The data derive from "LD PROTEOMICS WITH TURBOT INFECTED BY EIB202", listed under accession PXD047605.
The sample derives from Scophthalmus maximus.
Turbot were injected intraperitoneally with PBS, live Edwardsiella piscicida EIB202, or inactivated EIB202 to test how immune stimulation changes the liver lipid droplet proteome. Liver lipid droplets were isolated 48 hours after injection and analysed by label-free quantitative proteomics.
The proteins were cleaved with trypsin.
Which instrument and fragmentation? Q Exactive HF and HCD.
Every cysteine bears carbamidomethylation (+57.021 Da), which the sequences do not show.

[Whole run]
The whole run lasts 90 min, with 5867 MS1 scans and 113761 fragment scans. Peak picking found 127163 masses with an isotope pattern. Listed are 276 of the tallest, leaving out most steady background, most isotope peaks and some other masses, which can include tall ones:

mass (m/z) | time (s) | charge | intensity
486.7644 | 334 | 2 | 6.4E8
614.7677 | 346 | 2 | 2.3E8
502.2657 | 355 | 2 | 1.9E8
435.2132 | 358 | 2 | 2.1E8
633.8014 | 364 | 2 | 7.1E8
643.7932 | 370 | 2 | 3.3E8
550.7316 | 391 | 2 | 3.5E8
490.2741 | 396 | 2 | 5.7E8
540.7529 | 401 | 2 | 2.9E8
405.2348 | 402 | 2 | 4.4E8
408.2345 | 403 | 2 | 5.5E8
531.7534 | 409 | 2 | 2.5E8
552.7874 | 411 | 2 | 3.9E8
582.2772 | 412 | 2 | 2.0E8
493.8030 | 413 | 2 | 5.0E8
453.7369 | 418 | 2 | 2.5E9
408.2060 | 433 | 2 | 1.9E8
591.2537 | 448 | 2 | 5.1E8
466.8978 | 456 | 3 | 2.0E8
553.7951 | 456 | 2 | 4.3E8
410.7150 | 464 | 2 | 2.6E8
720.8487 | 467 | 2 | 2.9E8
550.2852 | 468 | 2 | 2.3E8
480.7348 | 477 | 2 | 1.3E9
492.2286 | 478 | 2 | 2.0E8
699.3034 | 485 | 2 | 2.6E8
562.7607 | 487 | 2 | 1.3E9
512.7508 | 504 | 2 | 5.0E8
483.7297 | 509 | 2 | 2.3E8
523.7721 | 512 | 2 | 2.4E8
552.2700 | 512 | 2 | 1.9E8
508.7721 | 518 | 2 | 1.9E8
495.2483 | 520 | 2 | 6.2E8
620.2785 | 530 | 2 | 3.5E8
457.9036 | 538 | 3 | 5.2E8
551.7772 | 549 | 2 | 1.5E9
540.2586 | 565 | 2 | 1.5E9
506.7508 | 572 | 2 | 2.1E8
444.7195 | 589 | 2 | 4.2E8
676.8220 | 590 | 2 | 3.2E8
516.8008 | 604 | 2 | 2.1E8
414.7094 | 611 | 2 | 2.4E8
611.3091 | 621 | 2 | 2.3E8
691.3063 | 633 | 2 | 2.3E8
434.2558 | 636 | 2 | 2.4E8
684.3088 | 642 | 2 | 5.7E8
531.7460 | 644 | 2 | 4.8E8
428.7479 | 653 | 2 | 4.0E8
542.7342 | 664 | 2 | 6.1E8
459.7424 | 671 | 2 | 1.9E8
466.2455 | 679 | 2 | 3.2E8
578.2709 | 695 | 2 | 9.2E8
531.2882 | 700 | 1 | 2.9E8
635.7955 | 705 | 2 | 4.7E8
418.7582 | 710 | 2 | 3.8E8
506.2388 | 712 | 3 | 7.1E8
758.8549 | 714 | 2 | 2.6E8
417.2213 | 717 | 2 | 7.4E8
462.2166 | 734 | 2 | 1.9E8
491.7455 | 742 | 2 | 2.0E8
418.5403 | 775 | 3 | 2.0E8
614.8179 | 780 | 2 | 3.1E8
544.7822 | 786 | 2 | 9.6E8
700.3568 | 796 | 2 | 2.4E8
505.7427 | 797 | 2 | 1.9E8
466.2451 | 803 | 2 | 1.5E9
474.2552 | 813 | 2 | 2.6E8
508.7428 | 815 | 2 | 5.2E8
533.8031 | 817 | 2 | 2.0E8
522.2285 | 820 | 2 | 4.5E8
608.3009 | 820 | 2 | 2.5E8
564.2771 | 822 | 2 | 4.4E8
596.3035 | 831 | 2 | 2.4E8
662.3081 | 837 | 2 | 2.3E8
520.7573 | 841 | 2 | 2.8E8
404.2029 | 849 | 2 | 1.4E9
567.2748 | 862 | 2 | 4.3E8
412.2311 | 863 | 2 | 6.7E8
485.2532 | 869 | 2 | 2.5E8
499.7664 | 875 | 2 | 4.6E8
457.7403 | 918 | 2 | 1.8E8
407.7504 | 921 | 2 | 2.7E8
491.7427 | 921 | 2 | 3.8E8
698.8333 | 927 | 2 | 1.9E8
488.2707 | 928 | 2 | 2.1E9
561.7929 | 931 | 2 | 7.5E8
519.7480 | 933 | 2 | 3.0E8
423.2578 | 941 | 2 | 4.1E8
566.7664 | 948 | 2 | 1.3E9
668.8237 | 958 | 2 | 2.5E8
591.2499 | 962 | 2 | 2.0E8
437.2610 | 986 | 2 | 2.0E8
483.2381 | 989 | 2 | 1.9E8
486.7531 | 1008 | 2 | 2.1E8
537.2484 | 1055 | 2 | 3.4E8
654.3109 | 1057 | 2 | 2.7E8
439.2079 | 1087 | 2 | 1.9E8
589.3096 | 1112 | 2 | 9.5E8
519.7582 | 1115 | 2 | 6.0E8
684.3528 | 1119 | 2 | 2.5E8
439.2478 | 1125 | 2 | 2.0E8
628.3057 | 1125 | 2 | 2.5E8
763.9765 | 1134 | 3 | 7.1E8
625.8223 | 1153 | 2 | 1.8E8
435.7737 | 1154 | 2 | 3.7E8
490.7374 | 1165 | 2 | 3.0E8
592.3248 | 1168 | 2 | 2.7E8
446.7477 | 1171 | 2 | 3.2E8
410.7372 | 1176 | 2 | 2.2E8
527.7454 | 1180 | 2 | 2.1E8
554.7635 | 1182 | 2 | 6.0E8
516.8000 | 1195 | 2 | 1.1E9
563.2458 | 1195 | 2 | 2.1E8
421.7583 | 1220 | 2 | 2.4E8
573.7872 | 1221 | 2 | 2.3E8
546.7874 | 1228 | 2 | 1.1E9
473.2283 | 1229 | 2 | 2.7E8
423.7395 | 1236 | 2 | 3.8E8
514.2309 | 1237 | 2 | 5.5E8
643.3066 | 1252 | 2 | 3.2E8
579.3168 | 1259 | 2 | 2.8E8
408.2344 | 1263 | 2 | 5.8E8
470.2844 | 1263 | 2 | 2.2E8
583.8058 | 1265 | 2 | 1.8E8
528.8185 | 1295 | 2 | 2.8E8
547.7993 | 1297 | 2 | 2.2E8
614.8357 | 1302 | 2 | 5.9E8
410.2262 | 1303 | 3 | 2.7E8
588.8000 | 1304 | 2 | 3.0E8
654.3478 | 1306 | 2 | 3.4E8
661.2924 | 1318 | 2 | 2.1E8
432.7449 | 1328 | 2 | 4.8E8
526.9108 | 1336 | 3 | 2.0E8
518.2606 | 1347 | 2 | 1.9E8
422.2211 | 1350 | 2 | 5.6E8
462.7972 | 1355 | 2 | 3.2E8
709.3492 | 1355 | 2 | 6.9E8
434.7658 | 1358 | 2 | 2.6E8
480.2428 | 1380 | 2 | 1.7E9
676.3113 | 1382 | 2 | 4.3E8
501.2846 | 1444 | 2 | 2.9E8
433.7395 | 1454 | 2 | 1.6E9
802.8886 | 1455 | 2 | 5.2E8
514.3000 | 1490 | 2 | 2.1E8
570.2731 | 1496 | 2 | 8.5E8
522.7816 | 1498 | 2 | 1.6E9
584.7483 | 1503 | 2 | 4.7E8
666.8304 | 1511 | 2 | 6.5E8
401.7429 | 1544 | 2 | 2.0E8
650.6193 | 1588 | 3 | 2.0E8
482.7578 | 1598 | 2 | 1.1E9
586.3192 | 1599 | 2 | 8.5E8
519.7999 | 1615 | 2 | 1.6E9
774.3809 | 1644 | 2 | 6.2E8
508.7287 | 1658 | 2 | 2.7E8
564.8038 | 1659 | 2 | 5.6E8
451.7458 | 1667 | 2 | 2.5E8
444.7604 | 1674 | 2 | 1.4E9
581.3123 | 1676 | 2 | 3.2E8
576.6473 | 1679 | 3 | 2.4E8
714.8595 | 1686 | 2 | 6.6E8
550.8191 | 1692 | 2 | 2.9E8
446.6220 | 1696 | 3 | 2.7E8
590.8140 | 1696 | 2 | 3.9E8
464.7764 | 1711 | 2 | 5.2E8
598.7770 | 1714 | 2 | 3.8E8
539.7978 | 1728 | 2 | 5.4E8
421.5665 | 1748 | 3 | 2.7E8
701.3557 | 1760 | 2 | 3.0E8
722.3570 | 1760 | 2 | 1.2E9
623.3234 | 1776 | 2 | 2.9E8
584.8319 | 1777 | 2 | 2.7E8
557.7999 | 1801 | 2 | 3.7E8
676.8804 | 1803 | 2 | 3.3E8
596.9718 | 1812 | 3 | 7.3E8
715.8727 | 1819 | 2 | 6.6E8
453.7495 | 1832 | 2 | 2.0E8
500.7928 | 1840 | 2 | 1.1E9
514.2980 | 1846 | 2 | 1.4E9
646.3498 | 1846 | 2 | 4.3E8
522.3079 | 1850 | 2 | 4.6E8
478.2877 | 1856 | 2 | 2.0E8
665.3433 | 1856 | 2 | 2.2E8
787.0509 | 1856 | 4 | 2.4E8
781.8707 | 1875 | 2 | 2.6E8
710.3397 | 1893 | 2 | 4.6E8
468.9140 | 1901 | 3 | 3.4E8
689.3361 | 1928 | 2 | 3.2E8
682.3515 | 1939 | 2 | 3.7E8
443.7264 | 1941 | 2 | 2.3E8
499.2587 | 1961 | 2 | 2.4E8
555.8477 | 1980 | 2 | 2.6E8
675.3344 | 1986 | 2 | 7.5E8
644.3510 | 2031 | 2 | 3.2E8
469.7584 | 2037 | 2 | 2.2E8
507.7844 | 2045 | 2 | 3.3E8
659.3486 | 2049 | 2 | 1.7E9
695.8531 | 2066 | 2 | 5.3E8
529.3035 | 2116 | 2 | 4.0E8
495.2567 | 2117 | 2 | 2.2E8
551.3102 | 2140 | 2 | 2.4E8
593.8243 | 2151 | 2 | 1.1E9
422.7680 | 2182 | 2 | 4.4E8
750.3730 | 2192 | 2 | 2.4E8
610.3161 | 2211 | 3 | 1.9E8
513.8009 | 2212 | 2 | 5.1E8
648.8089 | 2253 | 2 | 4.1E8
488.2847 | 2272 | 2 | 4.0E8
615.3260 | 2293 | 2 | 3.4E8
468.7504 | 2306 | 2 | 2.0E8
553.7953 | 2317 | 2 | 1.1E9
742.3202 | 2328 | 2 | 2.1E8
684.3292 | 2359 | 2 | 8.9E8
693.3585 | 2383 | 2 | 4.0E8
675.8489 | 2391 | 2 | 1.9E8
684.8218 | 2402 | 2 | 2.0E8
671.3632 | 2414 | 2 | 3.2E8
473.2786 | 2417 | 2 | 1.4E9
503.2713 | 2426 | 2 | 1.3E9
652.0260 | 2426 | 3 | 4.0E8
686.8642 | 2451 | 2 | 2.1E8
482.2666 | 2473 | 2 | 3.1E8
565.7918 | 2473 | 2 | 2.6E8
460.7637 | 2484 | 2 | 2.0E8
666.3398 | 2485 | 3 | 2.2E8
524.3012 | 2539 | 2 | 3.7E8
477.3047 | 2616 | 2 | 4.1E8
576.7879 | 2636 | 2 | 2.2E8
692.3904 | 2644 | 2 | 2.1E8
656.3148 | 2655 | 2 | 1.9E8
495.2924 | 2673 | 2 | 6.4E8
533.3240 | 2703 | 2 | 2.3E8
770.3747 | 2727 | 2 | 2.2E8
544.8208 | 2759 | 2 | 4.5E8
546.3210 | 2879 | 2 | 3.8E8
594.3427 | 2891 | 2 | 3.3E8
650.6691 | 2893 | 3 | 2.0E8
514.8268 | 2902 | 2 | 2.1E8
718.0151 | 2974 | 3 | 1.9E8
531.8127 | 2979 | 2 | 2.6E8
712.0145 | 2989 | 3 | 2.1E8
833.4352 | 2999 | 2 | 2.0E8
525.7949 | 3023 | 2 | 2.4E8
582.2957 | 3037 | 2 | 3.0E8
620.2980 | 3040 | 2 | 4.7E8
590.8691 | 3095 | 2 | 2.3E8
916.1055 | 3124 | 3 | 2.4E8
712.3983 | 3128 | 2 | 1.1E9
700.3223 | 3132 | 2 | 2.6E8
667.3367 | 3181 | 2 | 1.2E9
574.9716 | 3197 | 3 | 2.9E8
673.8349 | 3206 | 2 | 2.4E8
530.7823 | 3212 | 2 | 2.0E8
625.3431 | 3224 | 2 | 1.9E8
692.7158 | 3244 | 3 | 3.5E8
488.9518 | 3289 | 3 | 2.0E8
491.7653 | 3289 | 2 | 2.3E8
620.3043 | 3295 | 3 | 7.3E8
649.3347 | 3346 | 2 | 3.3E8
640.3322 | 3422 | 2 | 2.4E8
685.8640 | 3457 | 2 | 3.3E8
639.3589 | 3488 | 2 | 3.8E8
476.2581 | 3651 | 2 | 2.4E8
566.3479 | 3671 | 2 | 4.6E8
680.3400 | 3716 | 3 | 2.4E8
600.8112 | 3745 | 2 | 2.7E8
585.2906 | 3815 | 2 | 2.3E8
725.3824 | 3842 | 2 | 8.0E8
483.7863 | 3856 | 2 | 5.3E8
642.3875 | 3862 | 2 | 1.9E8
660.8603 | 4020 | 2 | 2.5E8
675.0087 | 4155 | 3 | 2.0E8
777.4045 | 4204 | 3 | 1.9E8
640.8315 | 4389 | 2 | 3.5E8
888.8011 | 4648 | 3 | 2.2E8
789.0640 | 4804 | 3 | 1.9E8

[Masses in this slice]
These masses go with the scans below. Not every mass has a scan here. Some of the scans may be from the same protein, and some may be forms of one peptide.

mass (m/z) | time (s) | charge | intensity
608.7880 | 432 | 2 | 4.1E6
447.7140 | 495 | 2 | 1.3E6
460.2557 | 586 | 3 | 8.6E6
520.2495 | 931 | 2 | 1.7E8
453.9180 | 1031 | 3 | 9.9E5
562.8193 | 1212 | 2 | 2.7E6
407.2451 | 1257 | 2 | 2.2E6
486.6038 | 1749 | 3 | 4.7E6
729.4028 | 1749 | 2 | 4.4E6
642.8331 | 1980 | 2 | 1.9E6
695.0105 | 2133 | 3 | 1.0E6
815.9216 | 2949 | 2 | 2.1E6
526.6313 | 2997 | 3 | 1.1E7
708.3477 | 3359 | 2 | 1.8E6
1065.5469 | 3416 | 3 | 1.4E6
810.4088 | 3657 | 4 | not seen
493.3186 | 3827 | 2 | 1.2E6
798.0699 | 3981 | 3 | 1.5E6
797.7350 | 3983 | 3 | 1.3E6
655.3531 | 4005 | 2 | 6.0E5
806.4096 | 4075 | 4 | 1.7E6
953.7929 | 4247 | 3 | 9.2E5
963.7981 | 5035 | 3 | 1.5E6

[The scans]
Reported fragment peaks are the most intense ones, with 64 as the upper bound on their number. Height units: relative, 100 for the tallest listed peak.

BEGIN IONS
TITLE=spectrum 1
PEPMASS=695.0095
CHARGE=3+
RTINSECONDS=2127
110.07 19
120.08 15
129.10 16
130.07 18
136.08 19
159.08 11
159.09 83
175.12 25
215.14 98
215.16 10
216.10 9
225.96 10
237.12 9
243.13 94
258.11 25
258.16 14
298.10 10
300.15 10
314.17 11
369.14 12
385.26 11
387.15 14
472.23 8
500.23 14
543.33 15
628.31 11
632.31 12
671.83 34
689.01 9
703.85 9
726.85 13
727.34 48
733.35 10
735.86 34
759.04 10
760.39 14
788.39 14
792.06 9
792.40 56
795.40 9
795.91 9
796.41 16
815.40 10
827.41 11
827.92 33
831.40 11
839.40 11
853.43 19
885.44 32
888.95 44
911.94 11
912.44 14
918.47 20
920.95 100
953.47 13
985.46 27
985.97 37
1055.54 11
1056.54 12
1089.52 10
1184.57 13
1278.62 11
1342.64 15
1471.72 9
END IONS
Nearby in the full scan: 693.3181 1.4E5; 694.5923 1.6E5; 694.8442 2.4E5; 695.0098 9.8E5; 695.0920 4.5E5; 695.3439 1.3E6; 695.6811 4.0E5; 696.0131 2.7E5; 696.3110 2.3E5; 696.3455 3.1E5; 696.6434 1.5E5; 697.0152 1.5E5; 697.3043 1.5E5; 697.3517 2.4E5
Fragment matches: y1 175.12, y3 385.26, y5 543.33, y8 918.47, y9 1055.54, y10 1184.57, y11 2+ 628.31, y12 1342.64, y12 2+ 671.83, y13 2+ 735.86, y14 2+ 792.40, y15 2+ 827.92, y16 2+ 885.44, y17 2+ 920.95, y18 2+ 985.46, b2 243.13, b3 314.17, b5 500.23, y13-CH4SO 2+ 703.85, y13-H2O 2+ 726.85, y13-NH3 2+ 727.34, y15-CH4SO 2+ 795.91, y16-CH4SO 2+ 853.43, y17-CH4SO 2+ 888.95, y17-H2O 2+ 911.94, y17-NH3 2+ 912.44, y18-CH4SO 2+ 953.47, a2 215.14, parent-H2O 3+ 689.01, internal-SA 159.08, internal-QS 216.10, internal-ADA 258.11, internal-DAI 300.15, internal-EADA 387.15, immonium H 110.07, y15-CH4SO 2+ iso1 796.41, y18 2+ iso1 985.97, y9 iso1 1056.54
Best candidate: IEADAIQSAEHDM(+15.99)LSAPIR - 0.99

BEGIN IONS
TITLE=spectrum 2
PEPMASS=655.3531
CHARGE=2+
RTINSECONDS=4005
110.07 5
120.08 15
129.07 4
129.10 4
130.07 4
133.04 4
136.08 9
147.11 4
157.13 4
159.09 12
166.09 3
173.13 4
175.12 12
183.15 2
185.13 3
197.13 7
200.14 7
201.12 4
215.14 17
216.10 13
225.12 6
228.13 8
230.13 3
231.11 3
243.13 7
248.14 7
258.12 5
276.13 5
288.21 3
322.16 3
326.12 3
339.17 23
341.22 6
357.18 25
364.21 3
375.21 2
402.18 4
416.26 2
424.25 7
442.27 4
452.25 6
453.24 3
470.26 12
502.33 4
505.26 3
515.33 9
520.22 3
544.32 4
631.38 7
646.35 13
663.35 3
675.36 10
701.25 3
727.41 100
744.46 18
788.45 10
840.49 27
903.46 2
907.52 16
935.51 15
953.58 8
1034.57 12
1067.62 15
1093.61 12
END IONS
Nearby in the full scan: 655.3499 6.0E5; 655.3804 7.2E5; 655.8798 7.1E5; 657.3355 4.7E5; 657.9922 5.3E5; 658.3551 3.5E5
Fragment matches: y1 175.12, y3 416.26, y4 544.32, y5 675.36, y6 788.45, y7 935.51, y8 1034.57, b2 276.13, b3 375.21, b2-H2O 258.12, a2 248.14, parent-H2O 2+ 646.35, immonium F 120.08
Best candidate: QFVFLMQLQR - 0.90
Likely interfering peptide: EINLLPDNLLR (2+), giving b2 243.13, b3 357.18, b4 470.26, y4 515.33, y6 727.41, y7 840.49, y8 953.58, y9 1067.62

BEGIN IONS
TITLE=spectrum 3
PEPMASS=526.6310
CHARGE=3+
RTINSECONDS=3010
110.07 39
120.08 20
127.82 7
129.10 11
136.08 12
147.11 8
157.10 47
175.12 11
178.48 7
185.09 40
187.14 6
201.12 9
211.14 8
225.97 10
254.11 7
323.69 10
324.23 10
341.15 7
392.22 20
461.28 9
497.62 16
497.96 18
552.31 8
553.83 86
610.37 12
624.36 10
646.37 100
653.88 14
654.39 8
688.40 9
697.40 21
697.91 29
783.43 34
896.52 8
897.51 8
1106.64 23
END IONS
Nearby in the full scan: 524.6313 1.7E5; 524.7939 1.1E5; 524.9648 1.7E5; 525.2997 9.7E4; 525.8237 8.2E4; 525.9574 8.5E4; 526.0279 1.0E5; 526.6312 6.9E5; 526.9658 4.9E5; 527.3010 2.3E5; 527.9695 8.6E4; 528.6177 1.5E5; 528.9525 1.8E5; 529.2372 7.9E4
Fragment matches: y1 175.12, y5 646.37, y5 2+ 323.69, y6 783.43, y6 2+ 392.22, y7 896.52, y9 1106.64, y9 2+ 553.83, y10 2+ 610.37, y11 2+ 653.88, y12 2+ 697.40, y13 3+ 497.62, b2 185.09, y12-H2O 2+ 688.40, b3-H2O 254.11, b4-H2O 341.15, a2 157.10, internal-SL 201.12, internal-LP 211.14, internal-LPL 324.23, internal-PLLH 461.28, immonium H 110.07, immonium F 120.08, y13 3+ iso1 497.96, y12 2+ iso1 697.91
Best candidate: SPSSLPLLHPVFQR - 0.99

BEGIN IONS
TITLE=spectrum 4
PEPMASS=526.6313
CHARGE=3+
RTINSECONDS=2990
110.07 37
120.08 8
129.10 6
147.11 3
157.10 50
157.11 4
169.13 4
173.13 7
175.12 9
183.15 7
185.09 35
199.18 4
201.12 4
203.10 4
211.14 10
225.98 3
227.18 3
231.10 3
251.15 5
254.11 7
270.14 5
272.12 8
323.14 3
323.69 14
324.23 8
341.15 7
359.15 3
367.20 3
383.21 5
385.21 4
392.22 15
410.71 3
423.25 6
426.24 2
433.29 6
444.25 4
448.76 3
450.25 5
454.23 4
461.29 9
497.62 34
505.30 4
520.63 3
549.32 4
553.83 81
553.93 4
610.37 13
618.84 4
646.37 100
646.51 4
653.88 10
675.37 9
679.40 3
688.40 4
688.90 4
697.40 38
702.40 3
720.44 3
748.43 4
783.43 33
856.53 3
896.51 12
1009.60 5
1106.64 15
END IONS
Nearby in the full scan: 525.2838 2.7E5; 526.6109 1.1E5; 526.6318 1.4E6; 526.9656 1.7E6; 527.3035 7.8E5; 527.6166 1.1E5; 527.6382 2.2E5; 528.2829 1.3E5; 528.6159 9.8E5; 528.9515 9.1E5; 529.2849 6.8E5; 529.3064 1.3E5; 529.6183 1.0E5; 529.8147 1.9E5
The same precursor as scan 3 and at about the same time. Recurring here: scan 3's y6 2+, y7, y9, y9 2+, y10 2+, y11 2+, y12 2+ and y13 3+.
Fragment matches: y1 175.12, y3 450.25, y4 549.32, y5 646.37, y5 2+ 323.69, y6 783.43, y6 2+ 392.22, y7 896.51, y7 2+ 448.76, y8 1009.60, y8 2+ 505.30, y9 1106.64, y9 2+ 553.83, y10 2+ 610.37, y11 2+ 653.88, y12 2+ 697.40, y13 3+ 497.62, b2 185.09, b3 272.12, b4 359.15, b13 2+ 702.40, y12-H2O 2+ 688.40, b3-H2O 254.11, b4-H2O 341.15, b5-H2O 454.23, a2 157.10, parent-H2O 3+ 520.63, internal-SL-CO 173.13, internal-LP-CO 183.15, internal-LL-CO 199.18, internal-SL 201.12, internal-LP 211.14, internal-LL 227.18, internal-LH 251.15, internal-LPL 324.23, internal-PSSL 385.21, internal-PLLH 461.29, immonium H 110.07, immonium F 120.08, y12-H2O 2+ iso1 688.90
Best candidate: SPSSLPLLHPVFQR - 0.99

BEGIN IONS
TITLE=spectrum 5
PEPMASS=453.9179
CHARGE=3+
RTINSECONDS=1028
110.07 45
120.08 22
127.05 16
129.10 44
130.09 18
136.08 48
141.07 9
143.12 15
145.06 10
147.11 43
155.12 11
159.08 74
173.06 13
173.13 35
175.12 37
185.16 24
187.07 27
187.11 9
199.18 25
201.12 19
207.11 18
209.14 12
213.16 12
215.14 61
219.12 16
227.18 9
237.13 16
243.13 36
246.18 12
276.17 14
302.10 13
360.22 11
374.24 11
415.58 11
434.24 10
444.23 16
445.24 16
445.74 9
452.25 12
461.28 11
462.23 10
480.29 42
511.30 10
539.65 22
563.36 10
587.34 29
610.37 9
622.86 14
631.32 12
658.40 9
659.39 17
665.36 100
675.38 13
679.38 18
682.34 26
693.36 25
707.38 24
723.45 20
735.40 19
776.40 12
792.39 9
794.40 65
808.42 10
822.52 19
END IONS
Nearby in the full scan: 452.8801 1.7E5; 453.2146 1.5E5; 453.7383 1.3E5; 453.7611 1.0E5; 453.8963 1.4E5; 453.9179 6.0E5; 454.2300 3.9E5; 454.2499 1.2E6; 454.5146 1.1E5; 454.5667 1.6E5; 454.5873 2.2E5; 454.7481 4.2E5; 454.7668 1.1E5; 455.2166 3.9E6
Fragment matches: y1 147.11, y3 374.24, y4 511.30, y5 610.37, y6 723.45, y7 822.52, y8 2+ 480.29, y10 2+ 587.34, y11 2+ 622.86, b2 187.07, b3 302.10, y1-H2O 129.10, y1-NH3 130.09, a2 159.08, immonium H 110.07
Best candidate: DADVHVLVHVQK - 0.98

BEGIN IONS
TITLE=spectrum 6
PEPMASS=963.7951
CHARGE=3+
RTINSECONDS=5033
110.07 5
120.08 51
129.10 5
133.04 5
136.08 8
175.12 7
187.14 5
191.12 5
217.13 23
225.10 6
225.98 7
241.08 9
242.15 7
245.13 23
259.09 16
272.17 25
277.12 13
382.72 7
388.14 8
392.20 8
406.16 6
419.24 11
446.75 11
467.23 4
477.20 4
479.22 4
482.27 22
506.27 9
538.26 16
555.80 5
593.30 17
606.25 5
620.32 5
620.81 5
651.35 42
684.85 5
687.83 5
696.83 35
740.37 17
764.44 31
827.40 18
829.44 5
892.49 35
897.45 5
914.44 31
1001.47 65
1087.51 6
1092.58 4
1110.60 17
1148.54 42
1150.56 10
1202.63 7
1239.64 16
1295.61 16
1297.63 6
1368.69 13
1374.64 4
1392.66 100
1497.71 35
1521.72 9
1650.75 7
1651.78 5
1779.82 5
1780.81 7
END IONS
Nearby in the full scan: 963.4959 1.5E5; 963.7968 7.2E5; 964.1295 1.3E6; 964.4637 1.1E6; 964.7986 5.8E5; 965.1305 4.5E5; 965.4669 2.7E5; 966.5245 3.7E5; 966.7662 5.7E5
Fragment matches: y1 175.12, y2 272.17, y3 419.24, y4 506.27, y5 593.30, y6 740.37, y7 827.40, y8 914.44, y9 1001.47, y10 1148.54, y11 1295.61, y12 1392.66, y12 2+ 696.83, y13 1521.72, y14 1650.75, y15 1779.82, b2 225.10, b4 467.23, b5 538.26, b6 651.35, b7 764.44, b7 2+ 382.72, b8 892.49, b8 2+ 446.75, b9 2+ 482.27, b10 1110.60, b10 2+ 555.80, b11 1239.64, b11 2+ 620.32, b12 1368.69, b12 2+ 684.85, b13 1497.71, y4-NH3 2+ 245.13, y12-H2O 1374.64, y12-H2O 2+ 687.83, b10-H2O 1092.58, internal-LQ 242.15, internal-FE 277.12, internal-EEE 388.14, internal-PFF 392.20, internal-FEE 406.16, internal-AFEE 477.20, immonium H 110.07, immonium F 120.08, y15 iso1 1780.81
Best candidate: SHLEALLQAFEEEPFFSSSFSSFPR - 0.99

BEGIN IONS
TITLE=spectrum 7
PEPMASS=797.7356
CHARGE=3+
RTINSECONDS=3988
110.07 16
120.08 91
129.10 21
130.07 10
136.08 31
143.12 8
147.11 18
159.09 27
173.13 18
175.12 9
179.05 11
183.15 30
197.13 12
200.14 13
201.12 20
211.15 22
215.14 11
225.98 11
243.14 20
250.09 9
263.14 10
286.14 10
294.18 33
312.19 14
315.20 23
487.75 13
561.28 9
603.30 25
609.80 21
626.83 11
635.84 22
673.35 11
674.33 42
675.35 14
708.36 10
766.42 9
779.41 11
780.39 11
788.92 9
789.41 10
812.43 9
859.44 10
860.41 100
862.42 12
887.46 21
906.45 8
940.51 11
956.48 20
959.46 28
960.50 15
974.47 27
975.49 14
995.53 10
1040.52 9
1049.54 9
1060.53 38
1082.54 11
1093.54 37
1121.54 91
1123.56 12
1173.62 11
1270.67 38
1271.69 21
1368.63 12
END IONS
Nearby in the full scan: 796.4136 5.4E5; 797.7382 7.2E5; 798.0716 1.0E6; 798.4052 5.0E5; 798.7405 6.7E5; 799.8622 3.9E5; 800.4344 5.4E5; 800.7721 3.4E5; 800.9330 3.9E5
Fragment matches: y1 147.11, y3 315.20, y5 603.30, y6 674.33, y7 860.41, y8 959.46, y9 1060.53, y10 1173.62, y11 1270.67, y11 2+ 635.84, b6 673.35, b9 974.47, b10 1121.54, b10 2+ 561.28, b11 2+ 609.80, b15 2+ 859.44, y1-H2O 129.10, y2-H2O 200.14, y2-NH3 201.12, y11-H2O 2+ 626.83, b9-H2O 956.48, b13-NH3 2+ 708.36, a10 1093.54, internal-PL-CO 183.15, internal-LT-H2O 197.13, internal-PL 211.15, internal-LT 215.14, internal-PLT-H2O 294.18, internal-PLT 312.19, immonium F 120.08, immonium W 159.09
Best candidate: GRPQSFVDSFPLTVWACQPAK - 0.99

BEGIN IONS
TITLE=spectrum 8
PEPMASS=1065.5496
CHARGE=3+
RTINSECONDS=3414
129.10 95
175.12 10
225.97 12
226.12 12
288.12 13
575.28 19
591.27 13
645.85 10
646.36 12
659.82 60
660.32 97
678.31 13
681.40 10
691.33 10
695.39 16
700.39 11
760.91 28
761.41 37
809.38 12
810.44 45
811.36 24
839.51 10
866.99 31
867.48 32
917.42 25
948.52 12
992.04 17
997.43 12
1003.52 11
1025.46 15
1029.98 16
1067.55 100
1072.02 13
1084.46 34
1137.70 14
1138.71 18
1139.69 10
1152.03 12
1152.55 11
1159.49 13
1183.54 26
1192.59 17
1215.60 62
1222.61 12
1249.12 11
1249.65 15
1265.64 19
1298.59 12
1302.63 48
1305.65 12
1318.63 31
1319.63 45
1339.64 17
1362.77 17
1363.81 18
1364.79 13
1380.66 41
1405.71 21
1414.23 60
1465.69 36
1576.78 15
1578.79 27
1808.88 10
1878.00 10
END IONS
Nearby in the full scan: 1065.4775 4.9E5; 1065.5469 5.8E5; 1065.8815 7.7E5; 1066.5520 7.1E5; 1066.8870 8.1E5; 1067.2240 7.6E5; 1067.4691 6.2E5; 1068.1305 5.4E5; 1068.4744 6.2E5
Fragment matches: y1 175.12, y5 575.28, y7 809.38, y9 1025.46, y12 1318.63, y12 2+ 659.82, b3 288.12, b7 700.39, b11 1137.70, b17 2+ 866.99, y12 2+ iso1 660.32, b11 iso1 1138.71, y12 iso1 1319.63
Best candidate: SAEVSLLLKPVPQPEGSGSPPVSEFSPSESR - 0.90

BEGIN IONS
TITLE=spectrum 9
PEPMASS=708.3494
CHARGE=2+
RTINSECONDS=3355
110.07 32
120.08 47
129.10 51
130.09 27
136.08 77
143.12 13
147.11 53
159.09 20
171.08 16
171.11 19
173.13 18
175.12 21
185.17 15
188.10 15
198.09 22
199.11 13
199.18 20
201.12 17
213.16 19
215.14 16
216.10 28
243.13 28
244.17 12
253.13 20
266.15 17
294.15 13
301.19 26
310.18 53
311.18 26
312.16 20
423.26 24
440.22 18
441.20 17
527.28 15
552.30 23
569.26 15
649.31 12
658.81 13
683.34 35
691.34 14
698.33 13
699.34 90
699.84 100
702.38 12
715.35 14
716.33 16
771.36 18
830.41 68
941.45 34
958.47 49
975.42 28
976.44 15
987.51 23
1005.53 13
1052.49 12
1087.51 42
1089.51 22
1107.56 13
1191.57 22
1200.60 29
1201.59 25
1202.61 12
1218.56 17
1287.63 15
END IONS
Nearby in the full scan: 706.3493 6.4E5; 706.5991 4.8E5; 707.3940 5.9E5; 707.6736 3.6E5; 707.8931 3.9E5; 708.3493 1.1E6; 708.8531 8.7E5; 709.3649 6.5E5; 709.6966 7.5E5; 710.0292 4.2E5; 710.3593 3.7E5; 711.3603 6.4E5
Fragment matches: y1 147.11, y2 310.18, y3 423.26, y4 552.30, y5 683.34, y6 830.41, y7 958.47, y8 1087.51, y9 1200.60, y10 1287.63, b2 216.10, y1-H2O 129.10, y1-NH3 130.09, y7-NH3 941.45, b2-H2O 198.09, b3-H2O 311.18, b3-NH3 312.16, b4-H2O 440.22, b4-NH3 441.20, b5-NH3 569.26, b6-H2O 715.35, b6-NH3 716.33, b8-H2O 975.42, a2 188.10, a3 301.19, parent-H2O 2+ 699.34, parent-NH3 2+ 699.84, internal-SL-CO 173.13, internal-SL 201.12, internal-LE-CO 215.14, internal-LE 243.13, immonium F 120.08, immonium Y 136.08
Best candidate: QSLEQFMEIYK - 0.99

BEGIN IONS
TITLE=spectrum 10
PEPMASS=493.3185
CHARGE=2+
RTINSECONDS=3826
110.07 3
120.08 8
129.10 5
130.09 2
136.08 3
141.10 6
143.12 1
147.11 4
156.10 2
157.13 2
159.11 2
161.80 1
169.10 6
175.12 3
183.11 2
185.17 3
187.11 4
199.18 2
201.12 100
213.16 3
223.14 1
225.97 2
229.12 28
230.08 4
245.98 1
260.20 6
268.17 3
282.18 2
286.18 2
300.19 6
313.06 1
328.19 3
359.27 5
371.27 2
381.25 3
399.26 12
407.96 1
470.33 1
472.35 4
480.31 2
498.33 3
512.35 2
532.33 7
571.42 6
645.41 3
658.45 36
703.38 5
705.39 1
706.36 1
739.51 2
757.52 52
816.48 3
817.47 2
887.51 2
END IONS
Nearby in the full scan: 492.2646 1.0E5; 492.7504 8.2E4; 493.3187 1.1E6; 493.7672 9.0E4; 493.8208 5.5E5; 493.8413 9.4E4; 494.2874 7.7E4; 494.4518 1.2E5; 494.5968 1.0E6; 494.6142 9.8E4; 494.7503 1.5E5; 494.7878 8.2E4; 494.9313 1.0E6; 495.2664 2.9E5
Fragment matches: y1 147.11, y2 260.20, y3 359.27, y4 472.35, y5 571.42, y6 658.45, y7 757.52, b2 229.12, b3 328.19, y1-H2O 129.10, y1-NH3 130.09, y7-H2O 739.51, a2 201.12, a3 300.19, internal-VS-CO 159.11, internal-VS-H2O 169.10, internal-IV-CO 185.17, internal-VS 187.11, internal-IV 213.16, internal-IVSV 399.26
Best candidate: DIVSVLVLK - 0.99

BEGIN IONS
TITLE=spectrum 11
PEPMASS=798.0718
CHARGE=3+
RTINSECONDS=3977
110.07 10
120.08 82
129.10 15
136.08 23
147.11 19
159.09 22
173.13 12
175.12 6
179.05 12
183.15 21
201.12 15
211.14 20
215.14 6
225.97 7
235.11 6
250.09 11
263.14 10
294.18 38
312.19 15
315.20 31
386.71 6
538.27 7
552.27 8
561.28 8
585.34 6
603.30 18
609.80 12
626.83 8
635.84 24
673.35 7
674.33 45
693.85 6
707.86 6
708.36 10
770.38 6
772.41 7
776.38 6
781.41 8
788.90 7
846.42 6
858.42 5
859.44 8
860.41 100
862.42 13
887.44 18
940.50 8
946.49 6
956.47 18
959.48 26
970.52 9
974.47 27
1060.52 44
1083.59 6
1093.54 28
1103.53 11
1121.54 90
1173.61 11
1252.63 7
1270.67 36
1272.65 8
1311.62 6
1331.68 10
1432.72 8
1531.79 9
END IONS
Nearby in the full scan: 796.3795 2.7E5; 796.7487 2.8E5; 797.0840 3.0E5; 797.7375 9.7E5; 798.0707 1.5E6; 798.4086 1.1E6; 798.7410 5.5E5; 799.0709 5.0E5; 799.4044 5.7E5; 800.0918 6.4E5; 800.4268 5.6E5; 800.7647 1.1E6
Fragment matches: y1 147.11, y3 315.20, y5 603.30, y6 674.33, y7 860.41, y8 959.48, y9 1060.52, y10 1173.61, y11 1270.67, y11 2+ 635.84, b6 673.35, b7 772.41, b7 2+ 386.71, b8 887.44, b9 974.47, b10 1121.54, b10 2+ 561.28, b11 2+ 609.80, b12 1331.68, b13 1432.72, b14 1531.79, b15 2+ 859.44, y1-H2O 129.10, y2-NH3 201.12, y11-H2O 2+ 626.83, b10-H2O 1103.53, b10-H2O 2+ 552.27, b13-H2O 2+ 707.86, b13-NH3 2+ 708.36, internal-PL-CO 183.15, internal-PL 211.14, internal-LT 215.14, internal-SF 235.11, internal-PLT-H2O 294.18, internal-PLT 312.19, immonium F 120.08, immonium W 159.09
Best candidate: GRPQSFVDSFPLTVWACQPAK via the M+1 peak - 0.99

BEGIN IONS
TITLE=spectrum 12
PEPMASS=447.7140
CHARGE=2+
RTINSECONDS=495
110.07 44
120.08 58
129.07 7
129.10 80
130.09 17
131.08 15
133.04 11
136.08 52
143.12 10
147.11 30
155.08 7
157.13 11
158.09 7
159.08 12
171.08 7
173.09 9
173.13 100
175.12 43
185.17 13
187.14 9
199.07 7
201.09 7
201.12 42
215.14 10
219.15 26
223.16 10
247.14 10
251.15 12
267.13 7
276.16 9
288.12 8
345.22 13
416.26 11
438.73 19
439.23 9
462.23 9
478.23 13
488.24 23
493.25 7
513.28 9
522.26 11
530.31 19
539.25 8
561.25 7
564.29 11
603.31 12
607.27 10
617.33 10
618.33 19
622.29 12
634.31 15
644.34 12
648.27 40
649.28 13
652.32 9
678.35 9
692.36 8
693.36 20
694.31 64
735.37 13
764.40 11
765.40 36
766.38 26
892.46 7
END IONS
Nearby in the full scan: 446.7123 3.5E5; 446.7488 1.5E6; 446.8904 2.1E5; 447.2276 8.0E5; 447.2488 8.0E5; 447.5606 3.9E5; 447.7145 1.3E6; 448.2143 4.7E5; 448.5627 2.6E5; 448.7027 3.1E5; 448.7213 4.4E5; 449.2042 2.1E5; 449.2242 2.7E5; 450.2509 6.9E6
Fragment matches: y1 147.11, y2 276.16, y4 478.23, y5 607.27, y6 694.31, b2 201.12, b5 488.24, y1-H2O 129.10, y1-NH3 130.09, a2 173.13, internal-SEA 288.12
Best candidate: SLSEAMEK - 0.90
Likely interfering peptide: EAYNAGIR (2+), giving y1 175.12, b2 201.09, y3 345.22, y4 416.26, y5 530.31, y6 693.36

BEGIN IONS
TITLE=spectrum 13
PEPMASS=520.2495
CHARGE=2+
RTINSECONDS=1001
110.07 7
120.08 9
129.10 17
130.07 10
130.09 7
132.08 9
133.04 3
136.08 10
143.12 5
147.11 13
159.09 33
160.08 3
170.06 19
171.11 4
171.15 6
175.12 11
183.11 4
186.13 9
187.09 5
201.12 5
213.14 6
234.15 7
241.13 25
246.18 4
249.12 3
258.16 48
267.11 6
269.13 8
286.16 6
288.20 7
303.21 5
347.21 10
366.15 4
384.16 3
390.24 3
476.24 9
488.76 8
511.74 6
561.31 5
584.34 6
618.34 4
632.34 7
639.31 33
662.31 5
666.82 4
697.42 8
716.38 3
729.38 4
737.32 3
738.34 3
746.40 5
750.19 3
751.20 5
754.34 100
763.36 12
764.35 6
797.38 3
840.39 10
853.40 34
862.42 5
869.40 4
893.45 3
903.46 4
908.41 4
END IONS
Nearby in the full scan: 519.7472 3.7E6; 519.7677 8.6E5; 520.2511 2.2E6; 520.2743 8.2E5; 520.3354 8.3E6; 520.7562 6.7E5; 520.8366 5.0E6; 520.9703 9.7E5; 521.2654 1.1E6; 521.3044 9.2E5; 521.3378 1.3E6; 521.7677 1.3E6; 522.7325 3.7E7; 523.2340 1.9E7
Fragment matches: y1 175.12, y3 347.21, y4 476.24, y5 639.31, y6 754.34, y7 853.40, b2 286.16, a2 258.16, immonium Y 136.08, immonium W 159.09
Best candidate: WVDYEATR - 0.90

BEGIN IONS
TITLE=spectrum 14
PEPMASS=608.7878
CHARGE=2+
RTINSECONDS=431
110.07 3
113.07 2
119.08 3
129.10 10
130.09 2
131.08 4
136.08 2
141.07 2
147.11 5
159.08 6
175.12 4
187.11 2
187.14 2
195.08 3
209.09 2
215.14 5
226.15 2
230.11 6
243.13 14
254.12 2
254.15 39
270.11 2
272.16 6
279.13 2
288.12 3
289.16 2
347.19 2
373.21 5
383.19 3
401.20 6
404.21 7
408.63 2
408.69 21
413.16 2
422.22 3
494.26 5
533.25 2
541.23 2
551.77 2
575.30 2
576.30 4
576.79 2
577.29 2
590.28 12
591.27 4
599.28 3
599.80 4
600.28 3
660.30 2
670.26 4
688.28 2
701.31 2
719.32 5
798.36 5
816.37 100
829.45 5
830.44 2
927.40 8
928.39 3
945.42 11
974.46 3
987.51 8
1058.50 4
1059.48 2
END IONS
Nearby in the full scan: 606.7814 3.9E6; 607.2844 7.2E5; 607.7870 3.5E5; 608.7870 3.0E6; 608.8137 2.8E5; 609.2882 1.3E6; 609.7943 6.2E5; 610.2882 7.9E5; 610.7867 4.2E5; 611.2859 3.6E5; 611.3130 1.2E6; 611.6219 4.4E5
Fragment matches: y1 147.11, y3 347.19, y4 404.21, y5 533.25, y6 590.28, y7 719.32, y8 816.37, y8 2+ 408.69, y9 945.42, y10 1058.50, b2 159.08, b3 272.16, b4 401.20, y1-H2O 129.10, y1-NH3 130.09, y7-H2O 701.31, y8-H2O 798.36, y9-H2O 927.40, y9-NH3 928.39, b2-H2O 141.07, b3-H2O 254.15, b4-H2O 383.19, a2 131.08, a4 373.21, internal-TL-CO 187.14, internal-TL 215.14, internal-LE 243.13, internal-EPEG 413.16, internal-PEGEGA 541.23
Best candidate: GTLEPEGEGAEK - 0.99

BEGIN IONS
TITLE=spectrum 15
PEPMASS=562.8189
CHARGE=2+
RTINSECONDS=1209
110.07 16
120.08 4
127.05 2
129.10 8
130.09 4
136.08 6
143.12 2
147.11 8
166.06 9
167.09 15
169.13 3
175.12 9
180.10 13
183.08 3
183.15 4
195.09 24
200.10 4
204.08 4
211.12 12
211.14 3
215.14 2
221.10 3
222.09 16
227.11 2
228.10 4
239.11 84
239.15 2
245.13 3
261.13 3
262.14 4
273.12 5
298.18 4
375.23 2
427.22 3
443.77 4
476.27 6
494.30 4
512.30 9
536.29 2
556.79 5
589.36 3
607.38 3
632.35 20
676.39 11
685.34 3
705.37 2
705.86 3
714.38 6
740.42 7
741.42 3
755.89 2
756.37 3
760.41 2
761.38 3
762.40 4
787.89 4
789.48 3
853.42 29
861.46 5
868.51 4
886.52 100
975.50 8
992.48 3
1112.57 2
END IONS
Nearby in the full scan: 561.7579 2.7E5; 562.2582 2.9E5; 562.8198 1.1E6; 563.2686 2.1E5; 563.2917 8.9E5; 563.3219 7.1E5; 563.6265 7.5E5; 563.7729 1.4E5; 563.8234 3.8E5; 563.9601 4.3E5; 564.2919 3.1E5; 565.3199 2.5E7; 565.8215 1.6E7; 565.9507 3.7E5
Fragment matches: y1 147.11, y2 262.14, y4 476.27, y5 589.36, y6 676.39, y7 789.48, y8 886.52, y8 2+ 443.77, y9 2+ 512.30, b2 239.11, b5 536.29, y1-H2O 129.10, y1-NH3 130.09, y8-H2O 868.51, b2-H2O 221.10, a2 211.12, internal-PI-CO 183.15, internal-PI 211.14, internal-LT 215.14, internal-PIS 298.18, immonium H 110.07
Best candidate: THPISLTLDK - 0.99
Likely interfering peptide: LM(+15.99)TTLHNTQPNFVR (3+), giving y1 175.12, b2 261.13, y5 632.35, y6 760.41, y7 861.46, y8 975.50, y9 1112.57

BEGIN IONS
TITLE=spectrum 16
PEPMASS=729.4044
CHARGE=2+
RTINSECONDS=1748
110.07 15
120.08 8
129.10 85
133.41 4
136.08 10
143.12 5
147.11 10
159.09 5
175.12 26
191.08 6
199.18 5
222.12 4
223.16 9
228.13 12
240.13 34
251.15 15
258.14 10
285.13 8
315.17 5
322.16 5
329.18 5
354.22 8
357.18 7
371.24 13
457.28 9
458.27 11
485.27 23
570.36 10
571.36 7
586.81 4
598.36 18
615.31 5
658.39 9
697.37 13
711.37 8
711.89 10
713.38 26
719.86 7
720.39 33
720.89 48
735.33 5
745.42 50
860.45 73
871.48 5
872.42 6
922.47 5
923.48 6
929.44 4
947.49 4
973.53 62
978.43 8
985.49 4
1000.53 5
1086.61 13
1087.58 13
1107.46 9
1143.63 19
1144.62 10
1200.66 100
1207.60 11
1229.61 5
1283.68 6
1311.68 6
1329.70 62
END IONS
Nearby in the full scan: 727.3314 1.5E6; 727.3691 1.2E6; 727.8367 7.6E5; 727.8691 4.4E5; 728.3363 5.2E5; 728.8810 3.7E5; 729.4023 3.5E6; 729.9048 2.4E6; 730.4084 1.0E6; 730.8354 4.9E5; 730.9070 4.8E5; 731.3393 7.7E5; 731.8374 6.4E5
Fragment matches: y1 175.12, y3 371.24, y4 458.27, y5 571.36, y6 658.39, y7 745.42, y8 860.45, y9 973.53, y10 1086.61, y11 1143.63, y12 1200.66, y13 1329.70, b2 258.14, b3 315.17, b5 485.27, b6 598.36, b7 713.38, b10 1000.53, b11 1087.58, b13 1283.68, y3-NH3 354.22, y13-H2O 1311.68, b2-H2O 240.13, a5 457.28, a6 570.36, parent-H2O 2+ 720.39, parent-NH3 2+ 720.89, internal-GGL 228.13, internal-EGGL 357.18
Best candidate: KEGGLIDSSLSPVR - 0.99

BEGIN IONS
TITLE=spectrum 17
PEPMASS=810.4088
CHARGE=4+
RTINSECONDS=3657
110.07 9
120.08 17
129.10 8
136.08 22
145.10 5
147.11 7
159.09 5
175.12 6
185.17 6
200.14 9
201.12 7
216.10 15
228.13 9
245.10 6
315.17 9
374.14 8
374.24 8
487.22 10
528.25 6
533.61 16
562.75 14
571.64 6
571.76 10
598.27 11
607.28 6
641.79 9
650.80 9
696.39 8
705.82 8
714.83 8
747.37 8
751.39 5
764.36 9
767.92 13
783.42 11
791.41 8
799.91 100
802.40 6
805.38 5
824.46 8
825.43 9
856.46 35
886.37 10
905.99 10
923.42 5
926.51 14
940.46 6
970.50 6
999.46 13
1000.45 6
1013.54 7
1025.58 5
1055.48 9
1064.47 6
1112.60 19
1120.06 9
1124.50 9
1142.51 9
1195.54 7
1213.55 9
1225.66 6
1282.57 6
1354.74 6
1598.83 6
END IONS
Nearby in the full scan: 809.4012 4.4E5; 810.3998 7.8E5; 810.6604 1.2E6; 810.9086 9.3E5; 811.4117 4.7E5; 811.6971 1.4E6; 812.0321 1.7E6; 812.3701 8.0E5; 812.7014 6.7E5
Fragment matches: y1 147.11, y3 374.24, y8 926.51, y9 1025.58, y10 1112.60, y12 1354.74, y13 2+ 751.39, y14 1598.83, y14 2+ 799.91, y14 3+ 533.61, y15 2+ 856.46, y16 2+ 905.99, y18 2+ 1013.54, b2 228.13, b6 696.39, b7 825.43, b8 940.46, b9 1055.48, b9 2+ 528.25, b10 1142.51, b10 2+ 571.76, b11 1213.55, b11 2+ 607.28, b12 2+ 650.80, b13 2+ 714.83, b14 2+ 764.36, y1-H2O 129.10, y14-CH4SO 2+ 767.92, y14-NH3 2+ 791.41, y15-CH4SO 2+ 824.46, b8-NH3 923.42, b10-H2O 1124.50, b10-H2O 2+ 562.75, b11-H2O 1195.54, b11-H2O 2+ 598.27, b12-H2O 1282.57, b12-H2O 2+ 641.79, b13-H2O 2+ 705.82, a2 200.14, internal-IS 201.12, internal-SQ 216.10, internal-SQV 315.17, internal-PM(+15.99)E 374.14, internal-LPM(+15.99)E 487.22, immonium H 110.07, immonium F 120.08
Best candidate: NLAHFLEDDSASQVLPM(+15.99)EISVSNTHINLK - 0.99

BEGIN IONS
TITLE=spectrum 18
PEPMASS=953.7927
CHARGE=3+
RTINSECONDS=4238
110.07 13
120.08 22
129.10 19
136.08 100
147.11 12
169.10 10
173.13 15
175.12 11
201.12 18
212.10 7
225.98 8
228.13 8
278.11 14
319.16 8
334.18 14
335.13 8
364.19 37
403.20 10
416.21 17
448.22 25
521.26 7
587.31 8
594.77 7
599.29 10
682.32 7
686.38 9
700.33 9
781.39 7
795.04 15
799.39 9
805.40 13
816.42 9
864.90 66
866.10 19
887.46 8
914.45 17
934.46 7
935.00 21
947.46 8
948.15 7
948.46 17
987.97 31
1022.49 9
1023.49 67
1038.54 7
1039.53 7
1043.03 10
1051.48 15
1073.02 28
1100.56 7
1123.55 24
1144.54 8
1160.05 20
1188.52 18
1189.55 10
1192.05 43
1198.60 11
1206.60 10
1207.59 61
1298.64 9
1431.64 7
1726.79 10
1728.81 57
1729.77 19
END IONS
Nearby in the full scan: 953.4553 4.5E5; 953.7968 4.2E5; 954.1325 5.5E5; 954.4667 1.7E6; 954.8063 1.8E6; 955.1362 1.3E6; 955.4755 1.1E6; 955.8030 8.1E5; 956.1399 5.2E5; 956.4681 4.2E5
Fragment matches: y1 147.11, y3 319.16, y4 416.21, y20 2+ 1192.05, b2 201.12, b3 364.19, b8 947.46, y1-H2O 129.10, y20-CH4SO 2+ 1160.05, a2 173.13, immonium H 110.07, immonium F 120.08, immonium Y 136.08
Best candidate: SLYLPPEM(+15.99)PAIHVEFTEYYFPDGK - 0.65

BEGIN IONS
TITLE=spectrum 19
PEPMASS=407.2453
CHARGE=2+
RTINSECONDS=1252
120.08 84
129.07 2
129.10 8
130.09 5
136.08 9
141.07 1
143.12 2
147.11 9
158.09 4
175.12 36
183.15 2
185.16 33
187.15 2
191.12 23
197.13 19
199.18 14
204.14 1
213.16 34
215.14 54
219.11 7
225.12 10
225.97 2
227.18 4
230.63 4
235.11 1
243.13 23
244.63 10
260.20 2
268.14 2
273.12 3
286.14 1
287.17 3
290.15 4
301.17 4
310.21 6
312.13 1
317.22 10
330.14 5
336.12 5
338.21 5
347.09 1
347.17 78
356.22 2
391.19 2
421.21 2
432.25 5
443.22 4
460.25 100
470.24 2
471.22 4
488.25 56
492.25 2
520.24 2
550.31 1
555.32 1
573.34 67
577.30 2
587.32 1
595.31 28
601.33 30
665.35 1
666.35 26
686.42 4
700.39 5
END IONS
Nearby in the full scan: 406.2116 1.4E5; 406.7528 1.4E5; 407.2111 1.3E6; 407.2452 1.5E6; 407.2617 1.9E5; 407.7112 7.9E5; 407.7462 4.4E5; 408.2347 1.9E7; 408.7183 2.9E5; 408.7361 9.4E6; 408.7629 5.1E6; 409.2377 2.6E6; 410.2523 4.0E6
Fragment matches: y1 175.12, y2 290.15, y3 391.19, y4 488.25, y4 2+ 244.63, y5 601.33, y5 2+ 301.17, y6 700.39, b2 213.16, y1-NH3 158.09, y2-NH3 273.12, y4-H2O 470.24, y4-NH3 471.22, a2 185.16, internal-VIP 310.21
Best candidate: LVIPTDR - 0.99
Likely interfering peptide: FAYDGLK (2+), giving y1 147.11, b2 219.11, y2 260.20, y3 317.22, y4 432.25, y5 595.31, y6 666.35

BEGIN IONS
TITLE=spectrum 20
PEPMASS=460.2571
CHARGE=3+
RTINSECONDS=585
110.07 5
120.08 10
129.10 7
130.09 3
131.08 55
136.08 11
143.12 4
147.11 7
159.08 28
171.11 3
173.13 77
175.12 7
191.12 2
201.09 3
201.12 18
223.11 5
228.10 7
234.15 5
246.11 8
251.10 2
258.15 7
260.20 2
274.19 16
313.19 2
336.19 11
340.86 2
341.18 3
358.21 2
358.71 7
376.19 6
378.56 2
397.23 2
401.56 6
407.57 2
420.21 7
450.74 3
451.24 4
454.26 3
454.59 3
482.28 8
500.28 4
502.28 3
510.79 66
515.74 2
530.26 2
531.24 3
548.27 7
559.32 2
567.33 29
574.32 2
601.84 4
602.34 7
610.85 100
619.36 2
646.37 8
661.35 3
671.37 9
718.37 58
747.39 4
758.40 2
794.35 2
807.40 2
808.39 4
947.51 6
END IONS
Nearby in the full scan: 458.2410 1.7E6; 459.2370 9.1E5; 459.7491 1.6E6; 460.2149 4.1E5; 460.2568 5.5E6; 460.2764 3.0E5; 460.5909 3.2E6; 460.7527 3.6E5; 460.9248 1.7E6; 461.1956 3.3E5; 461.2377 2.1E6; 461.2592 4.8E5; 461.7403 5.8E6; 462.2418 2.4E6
Fragment matches: y1 175.12, y2 274.19, y4 500.28, y6 2+ 397.23, y8 2+ 482.28, y9 2+ 510.79, y10 2+ 567.33, y10 3+ 378.56, y11 2+ 610.85, y11 3+ 407.57, y12 2+ 646.37, b2 159.08, b3 246.11, y9-NH3 2+ 502.28, y11-H2O 2+ 601.84, y11-NH3 2+ 602.34, b3-H2O 228.10, b4-H2O 341.18, a2 131.08, parent-H2O 3+ 454.26, internal-LG-CO 143.12, internal-LG 171.11, internal-SL-CO 173.13, internal-SL 201.12, internal-SLG 258.15, immonium H 110.07, parent-H2O 3+ iso1 454.59
Best candidate: SASLGGLHRPEVR - 0.99

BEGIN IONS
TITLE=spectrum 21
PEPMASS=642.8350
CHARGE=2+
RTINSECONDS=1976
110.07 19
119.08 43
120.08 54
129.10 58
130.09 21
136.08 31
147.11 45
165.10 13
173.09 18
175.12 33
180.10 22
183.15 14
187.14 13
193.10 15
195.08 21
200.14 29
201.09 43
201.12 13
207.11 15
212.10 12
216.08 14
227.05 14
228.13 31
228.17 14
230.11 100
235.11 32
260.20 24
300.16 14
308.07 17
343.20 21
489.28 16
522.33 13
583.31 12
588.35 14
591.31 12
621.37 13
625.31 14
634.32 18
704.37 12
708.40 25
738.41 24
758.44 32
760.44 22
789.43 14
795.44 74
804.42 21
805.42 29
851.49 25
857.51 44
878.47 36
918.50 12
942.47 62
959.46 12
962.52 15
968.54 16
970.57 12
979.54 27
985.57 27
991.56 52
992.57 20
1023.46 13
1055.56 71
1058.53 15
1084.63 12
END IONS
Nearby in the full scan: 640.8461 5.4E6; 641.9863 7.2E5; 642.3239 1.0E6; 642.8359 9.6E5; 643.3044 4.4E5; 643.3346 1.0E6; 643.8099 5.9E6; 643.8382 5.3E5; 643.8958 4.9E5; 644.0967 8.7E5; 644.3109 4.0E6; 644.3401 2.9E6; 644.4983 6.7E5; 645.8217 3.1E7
Fragment matches: y1 175.12, y5 621.37, y6 708.40, y7 795.44, y8 942.47, y9 1055.56, b2 230.11, b3 343.20, y8-CH4SO 878.47, y9-CH4SO 991.56, y10-H2O 2+ 583.31, b2-H2O 212.10, parent-NH3 2+ 634.32, immonium F 120.08
Best candidate: TQLM(+15.99)SSSFVLR - 0.99
Likely interfering peptide: AEVQVQELQLK (2+), giving y1 147.11, b2 201.09, y2 260.20, b3 300.16, y6 758.44, y7 857.51, y8 985.57, y9 1084.63

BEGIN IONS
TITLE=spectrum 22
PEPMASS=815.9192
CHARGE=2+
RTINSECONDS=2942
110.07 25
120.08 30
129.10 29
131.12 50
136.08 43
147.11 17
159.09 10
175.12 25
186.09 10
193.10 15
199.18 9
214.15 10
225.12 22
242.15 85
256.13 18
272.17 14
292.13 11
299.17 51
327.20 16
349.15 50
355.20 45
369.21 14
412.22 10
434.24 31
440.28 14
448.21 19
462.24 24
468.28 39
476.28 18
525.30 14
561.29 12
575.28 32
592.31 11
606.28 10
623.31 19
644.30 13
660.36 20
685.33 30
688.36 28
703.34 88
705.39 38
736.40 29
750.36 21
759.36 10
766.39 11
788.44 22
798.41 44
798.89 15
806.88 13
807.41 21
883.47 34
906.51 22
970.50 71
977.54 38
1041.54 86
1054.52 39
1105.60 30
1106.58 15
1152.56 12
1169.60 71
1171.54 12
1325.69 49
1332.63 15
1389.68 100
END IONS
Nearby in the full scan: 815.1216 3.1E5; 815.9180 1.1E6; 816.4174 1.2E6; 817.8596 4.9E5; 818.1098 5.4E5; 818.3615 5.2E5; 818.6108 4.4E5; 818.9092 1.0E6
Fragment matches: y1 175.12, y4 476.28, y5 623.31, y6 736.40, y7 883.47, y8 970.50, y9 1041.54, y10 1169.60, y12 1389.68, b2 242.15, b3 299.17, b4 462.24, y5-NH3 606.28, y9-CH4SO 977.54, y10-CH4SO 1105.60, y10-NH3 1152.56, y12-CH4SO 1325.69, y13-H2O 2+ 750.36, b2-NH3 225.12, b6-NH3 644.30, a2 214.15, a4 434.24, internal-QG 186.09, internal-YQ 292.13, internal-QGY 349.15, immonium F 120.08, immonium Y 136.08
Best candidate: LQGYQASFLM(+15.99)STLR - 0.99

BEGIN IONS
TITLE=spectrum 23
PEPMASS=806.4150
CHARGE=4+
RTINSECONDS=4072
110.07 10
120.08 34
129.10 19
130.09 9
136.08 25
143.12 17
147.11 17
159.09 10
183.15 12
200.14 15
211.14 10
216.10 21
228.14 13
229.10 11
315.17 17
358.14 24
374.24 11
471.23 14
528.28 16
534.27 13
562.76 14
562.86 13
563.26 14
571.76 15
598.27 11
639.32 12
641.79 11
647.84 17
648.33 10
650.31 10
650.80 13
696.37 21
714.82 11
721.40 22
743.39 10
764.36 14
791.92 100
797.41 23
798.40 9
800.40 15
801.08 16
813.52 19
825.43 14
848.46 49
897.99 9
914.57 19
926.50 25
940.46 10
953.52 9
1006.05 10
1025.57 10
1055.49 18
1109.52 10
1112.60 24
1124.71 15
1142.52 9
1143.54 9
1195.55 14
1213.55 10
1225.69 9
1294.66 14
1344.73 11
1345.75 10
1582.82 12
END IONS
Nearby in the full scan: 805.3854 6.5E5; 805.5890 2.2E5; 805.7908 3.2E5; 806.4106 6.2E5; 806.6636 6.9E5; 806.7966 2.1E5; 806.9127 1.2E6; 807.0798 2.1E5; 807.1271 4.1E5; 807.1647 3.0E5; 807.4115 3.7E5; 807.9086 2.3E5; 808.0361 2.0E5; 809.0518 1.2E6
Against scan 17, the neutral mass is about 15.98 Da lighter. The peaks in common include scan 17's b12 2+, b13 2+, b14 2+, y1, y3, y8, y9 and y10. Moved by the same mass, divided by the ion's charge: scan 17's y13 2+ to 743.39, y14 to 1582.82, y14 2+ to 791.92, y14 3+ to 528.28, y15 2+ to 848.46.
Fragment matches: y1 147.11, y3 374.24, y8 926.50, y9 1025.57, y10 1112.60, y11 1225.69, y13 2+ 743.39, y14 1582.82, y14 2+ 791.92, y14 3+ 528.28, y15 2+ 848.46, y16 2+ 897.99, b2 228.14, b6 696.37, b7 825.43, b8 940.46, b9 1055.49, b10 1142.52, b10 2+ 571.76, b11 1213.55, b12 2+ 650.80, b13 2+ 714.82, b14 2+ 764.36, y1-H2O 129.10, y1-NH3 130.09, y17-NH3 2+ 953.52, b10-H2O 2+ 562.76, b10-NH3 2+ 563.26, b11-H2O 1195.55, b11-H2O 2+ 598.27, b12-H2O 2+ 641.79, a2 200.14, internal-LP-CO 183.15, internal-LP 211.14, internal-SQ 216.10, internal-PM 229.10, internal-SQV 315.17, internal-PME 358.14, internal-LPME 471.23, immonium H 110.07, immonium F 120.08
Best candidate: NLAHFLEDDSASQVLPMEISVSNTHINLK - 0.90

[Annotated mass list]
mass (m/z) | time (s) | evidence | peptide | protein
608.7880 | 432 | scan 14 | GTLEPEGEGAEK | BLTP3B
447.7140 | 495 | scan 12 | SLSEAMEK | BLTP3B
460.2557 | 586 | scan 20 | SASLGGLHRPEVR | BLTP3B
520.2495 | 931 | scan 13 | WVDYEATR | BLTP3B
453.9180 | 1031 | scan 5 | DADVHVLVHVQK | BLTP3B
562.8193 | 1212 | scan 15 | THPISLTLDK | BLTP3B
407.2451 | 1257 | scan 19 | LVIPTDR | BLTP3B
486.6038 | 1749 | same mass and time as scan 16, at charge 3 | KEGGLIDSSLSPVR | BLTP3B
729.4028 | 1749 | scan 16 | KEGGLIDSSLSPVR | BLTP3B
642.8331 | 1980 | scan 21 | TQLM(+15.99)SSSFVLR | BLTP3B
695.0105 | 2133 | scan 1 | IEADAIQSAEHDM(+15.99)LSAPIR | BLTP3B
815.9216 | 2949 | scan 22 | LQGYQASFLM(+15.99)STLR | BLTP3B
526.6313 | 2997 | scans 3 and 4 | SPSSLPLLHPVFQR | BLTP3B
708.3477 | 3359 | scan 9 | QSLEQFMEIYK | BLTP3B
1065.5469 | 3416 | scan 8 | SAEVSLLLKPVPQPEGSGSPPVSEFSPSESR | BLTP3B
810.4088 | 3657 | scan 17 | NLAHFLEDDSASQVLPM(+15.99)EISVSNTHINLK | BLTP3B
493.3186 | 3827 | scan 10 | DIVSVLVLK | BLTP3B
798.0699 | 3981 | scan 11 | GRPQSFVDSFPLTVWACQPAK via the M+1 peak | BLTP3B
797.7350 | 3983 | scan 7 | GRPQSFVDSFPLTVWACQPAK | BLTP3B
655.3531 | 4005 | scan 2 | QFVFLMQLQR | BLTP3B
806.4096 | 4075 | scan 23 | NLAHFLEDDSASQVLPMEISVSNTHINLK | BLTP3B
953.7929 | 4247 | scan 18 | SLYLPPEM(+15.99)PAIHVEFTEYYFPDGK (uncertain) | BLTP3B, if the peptide is right
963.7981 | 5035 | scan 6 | SHLEALLQAFEEEPFFSSSFSSFPR | BLTP3B

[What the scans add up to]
- Scans 1, 2, 3, 4, 5, 6, 7, 8, 9, 10, 11, 12, 13, 14, 15, 16, 17, 19, 20, 21, 22 and 23: 19 peptides of Bridge-like lipid transfer protein family member 3B (BLTP3B, A0A8D3BZ04). These scans cover residues 131-140, 244-262, 313-320, 496-506, 595-605, 627-633, 666-704, 747-754, 758-778, 862-873, 883-892, 937-979, 1214-1222, 1286-1298, 1324-1366 and 1413-1426 of its 1497 residues. Scan 18 may belong here too.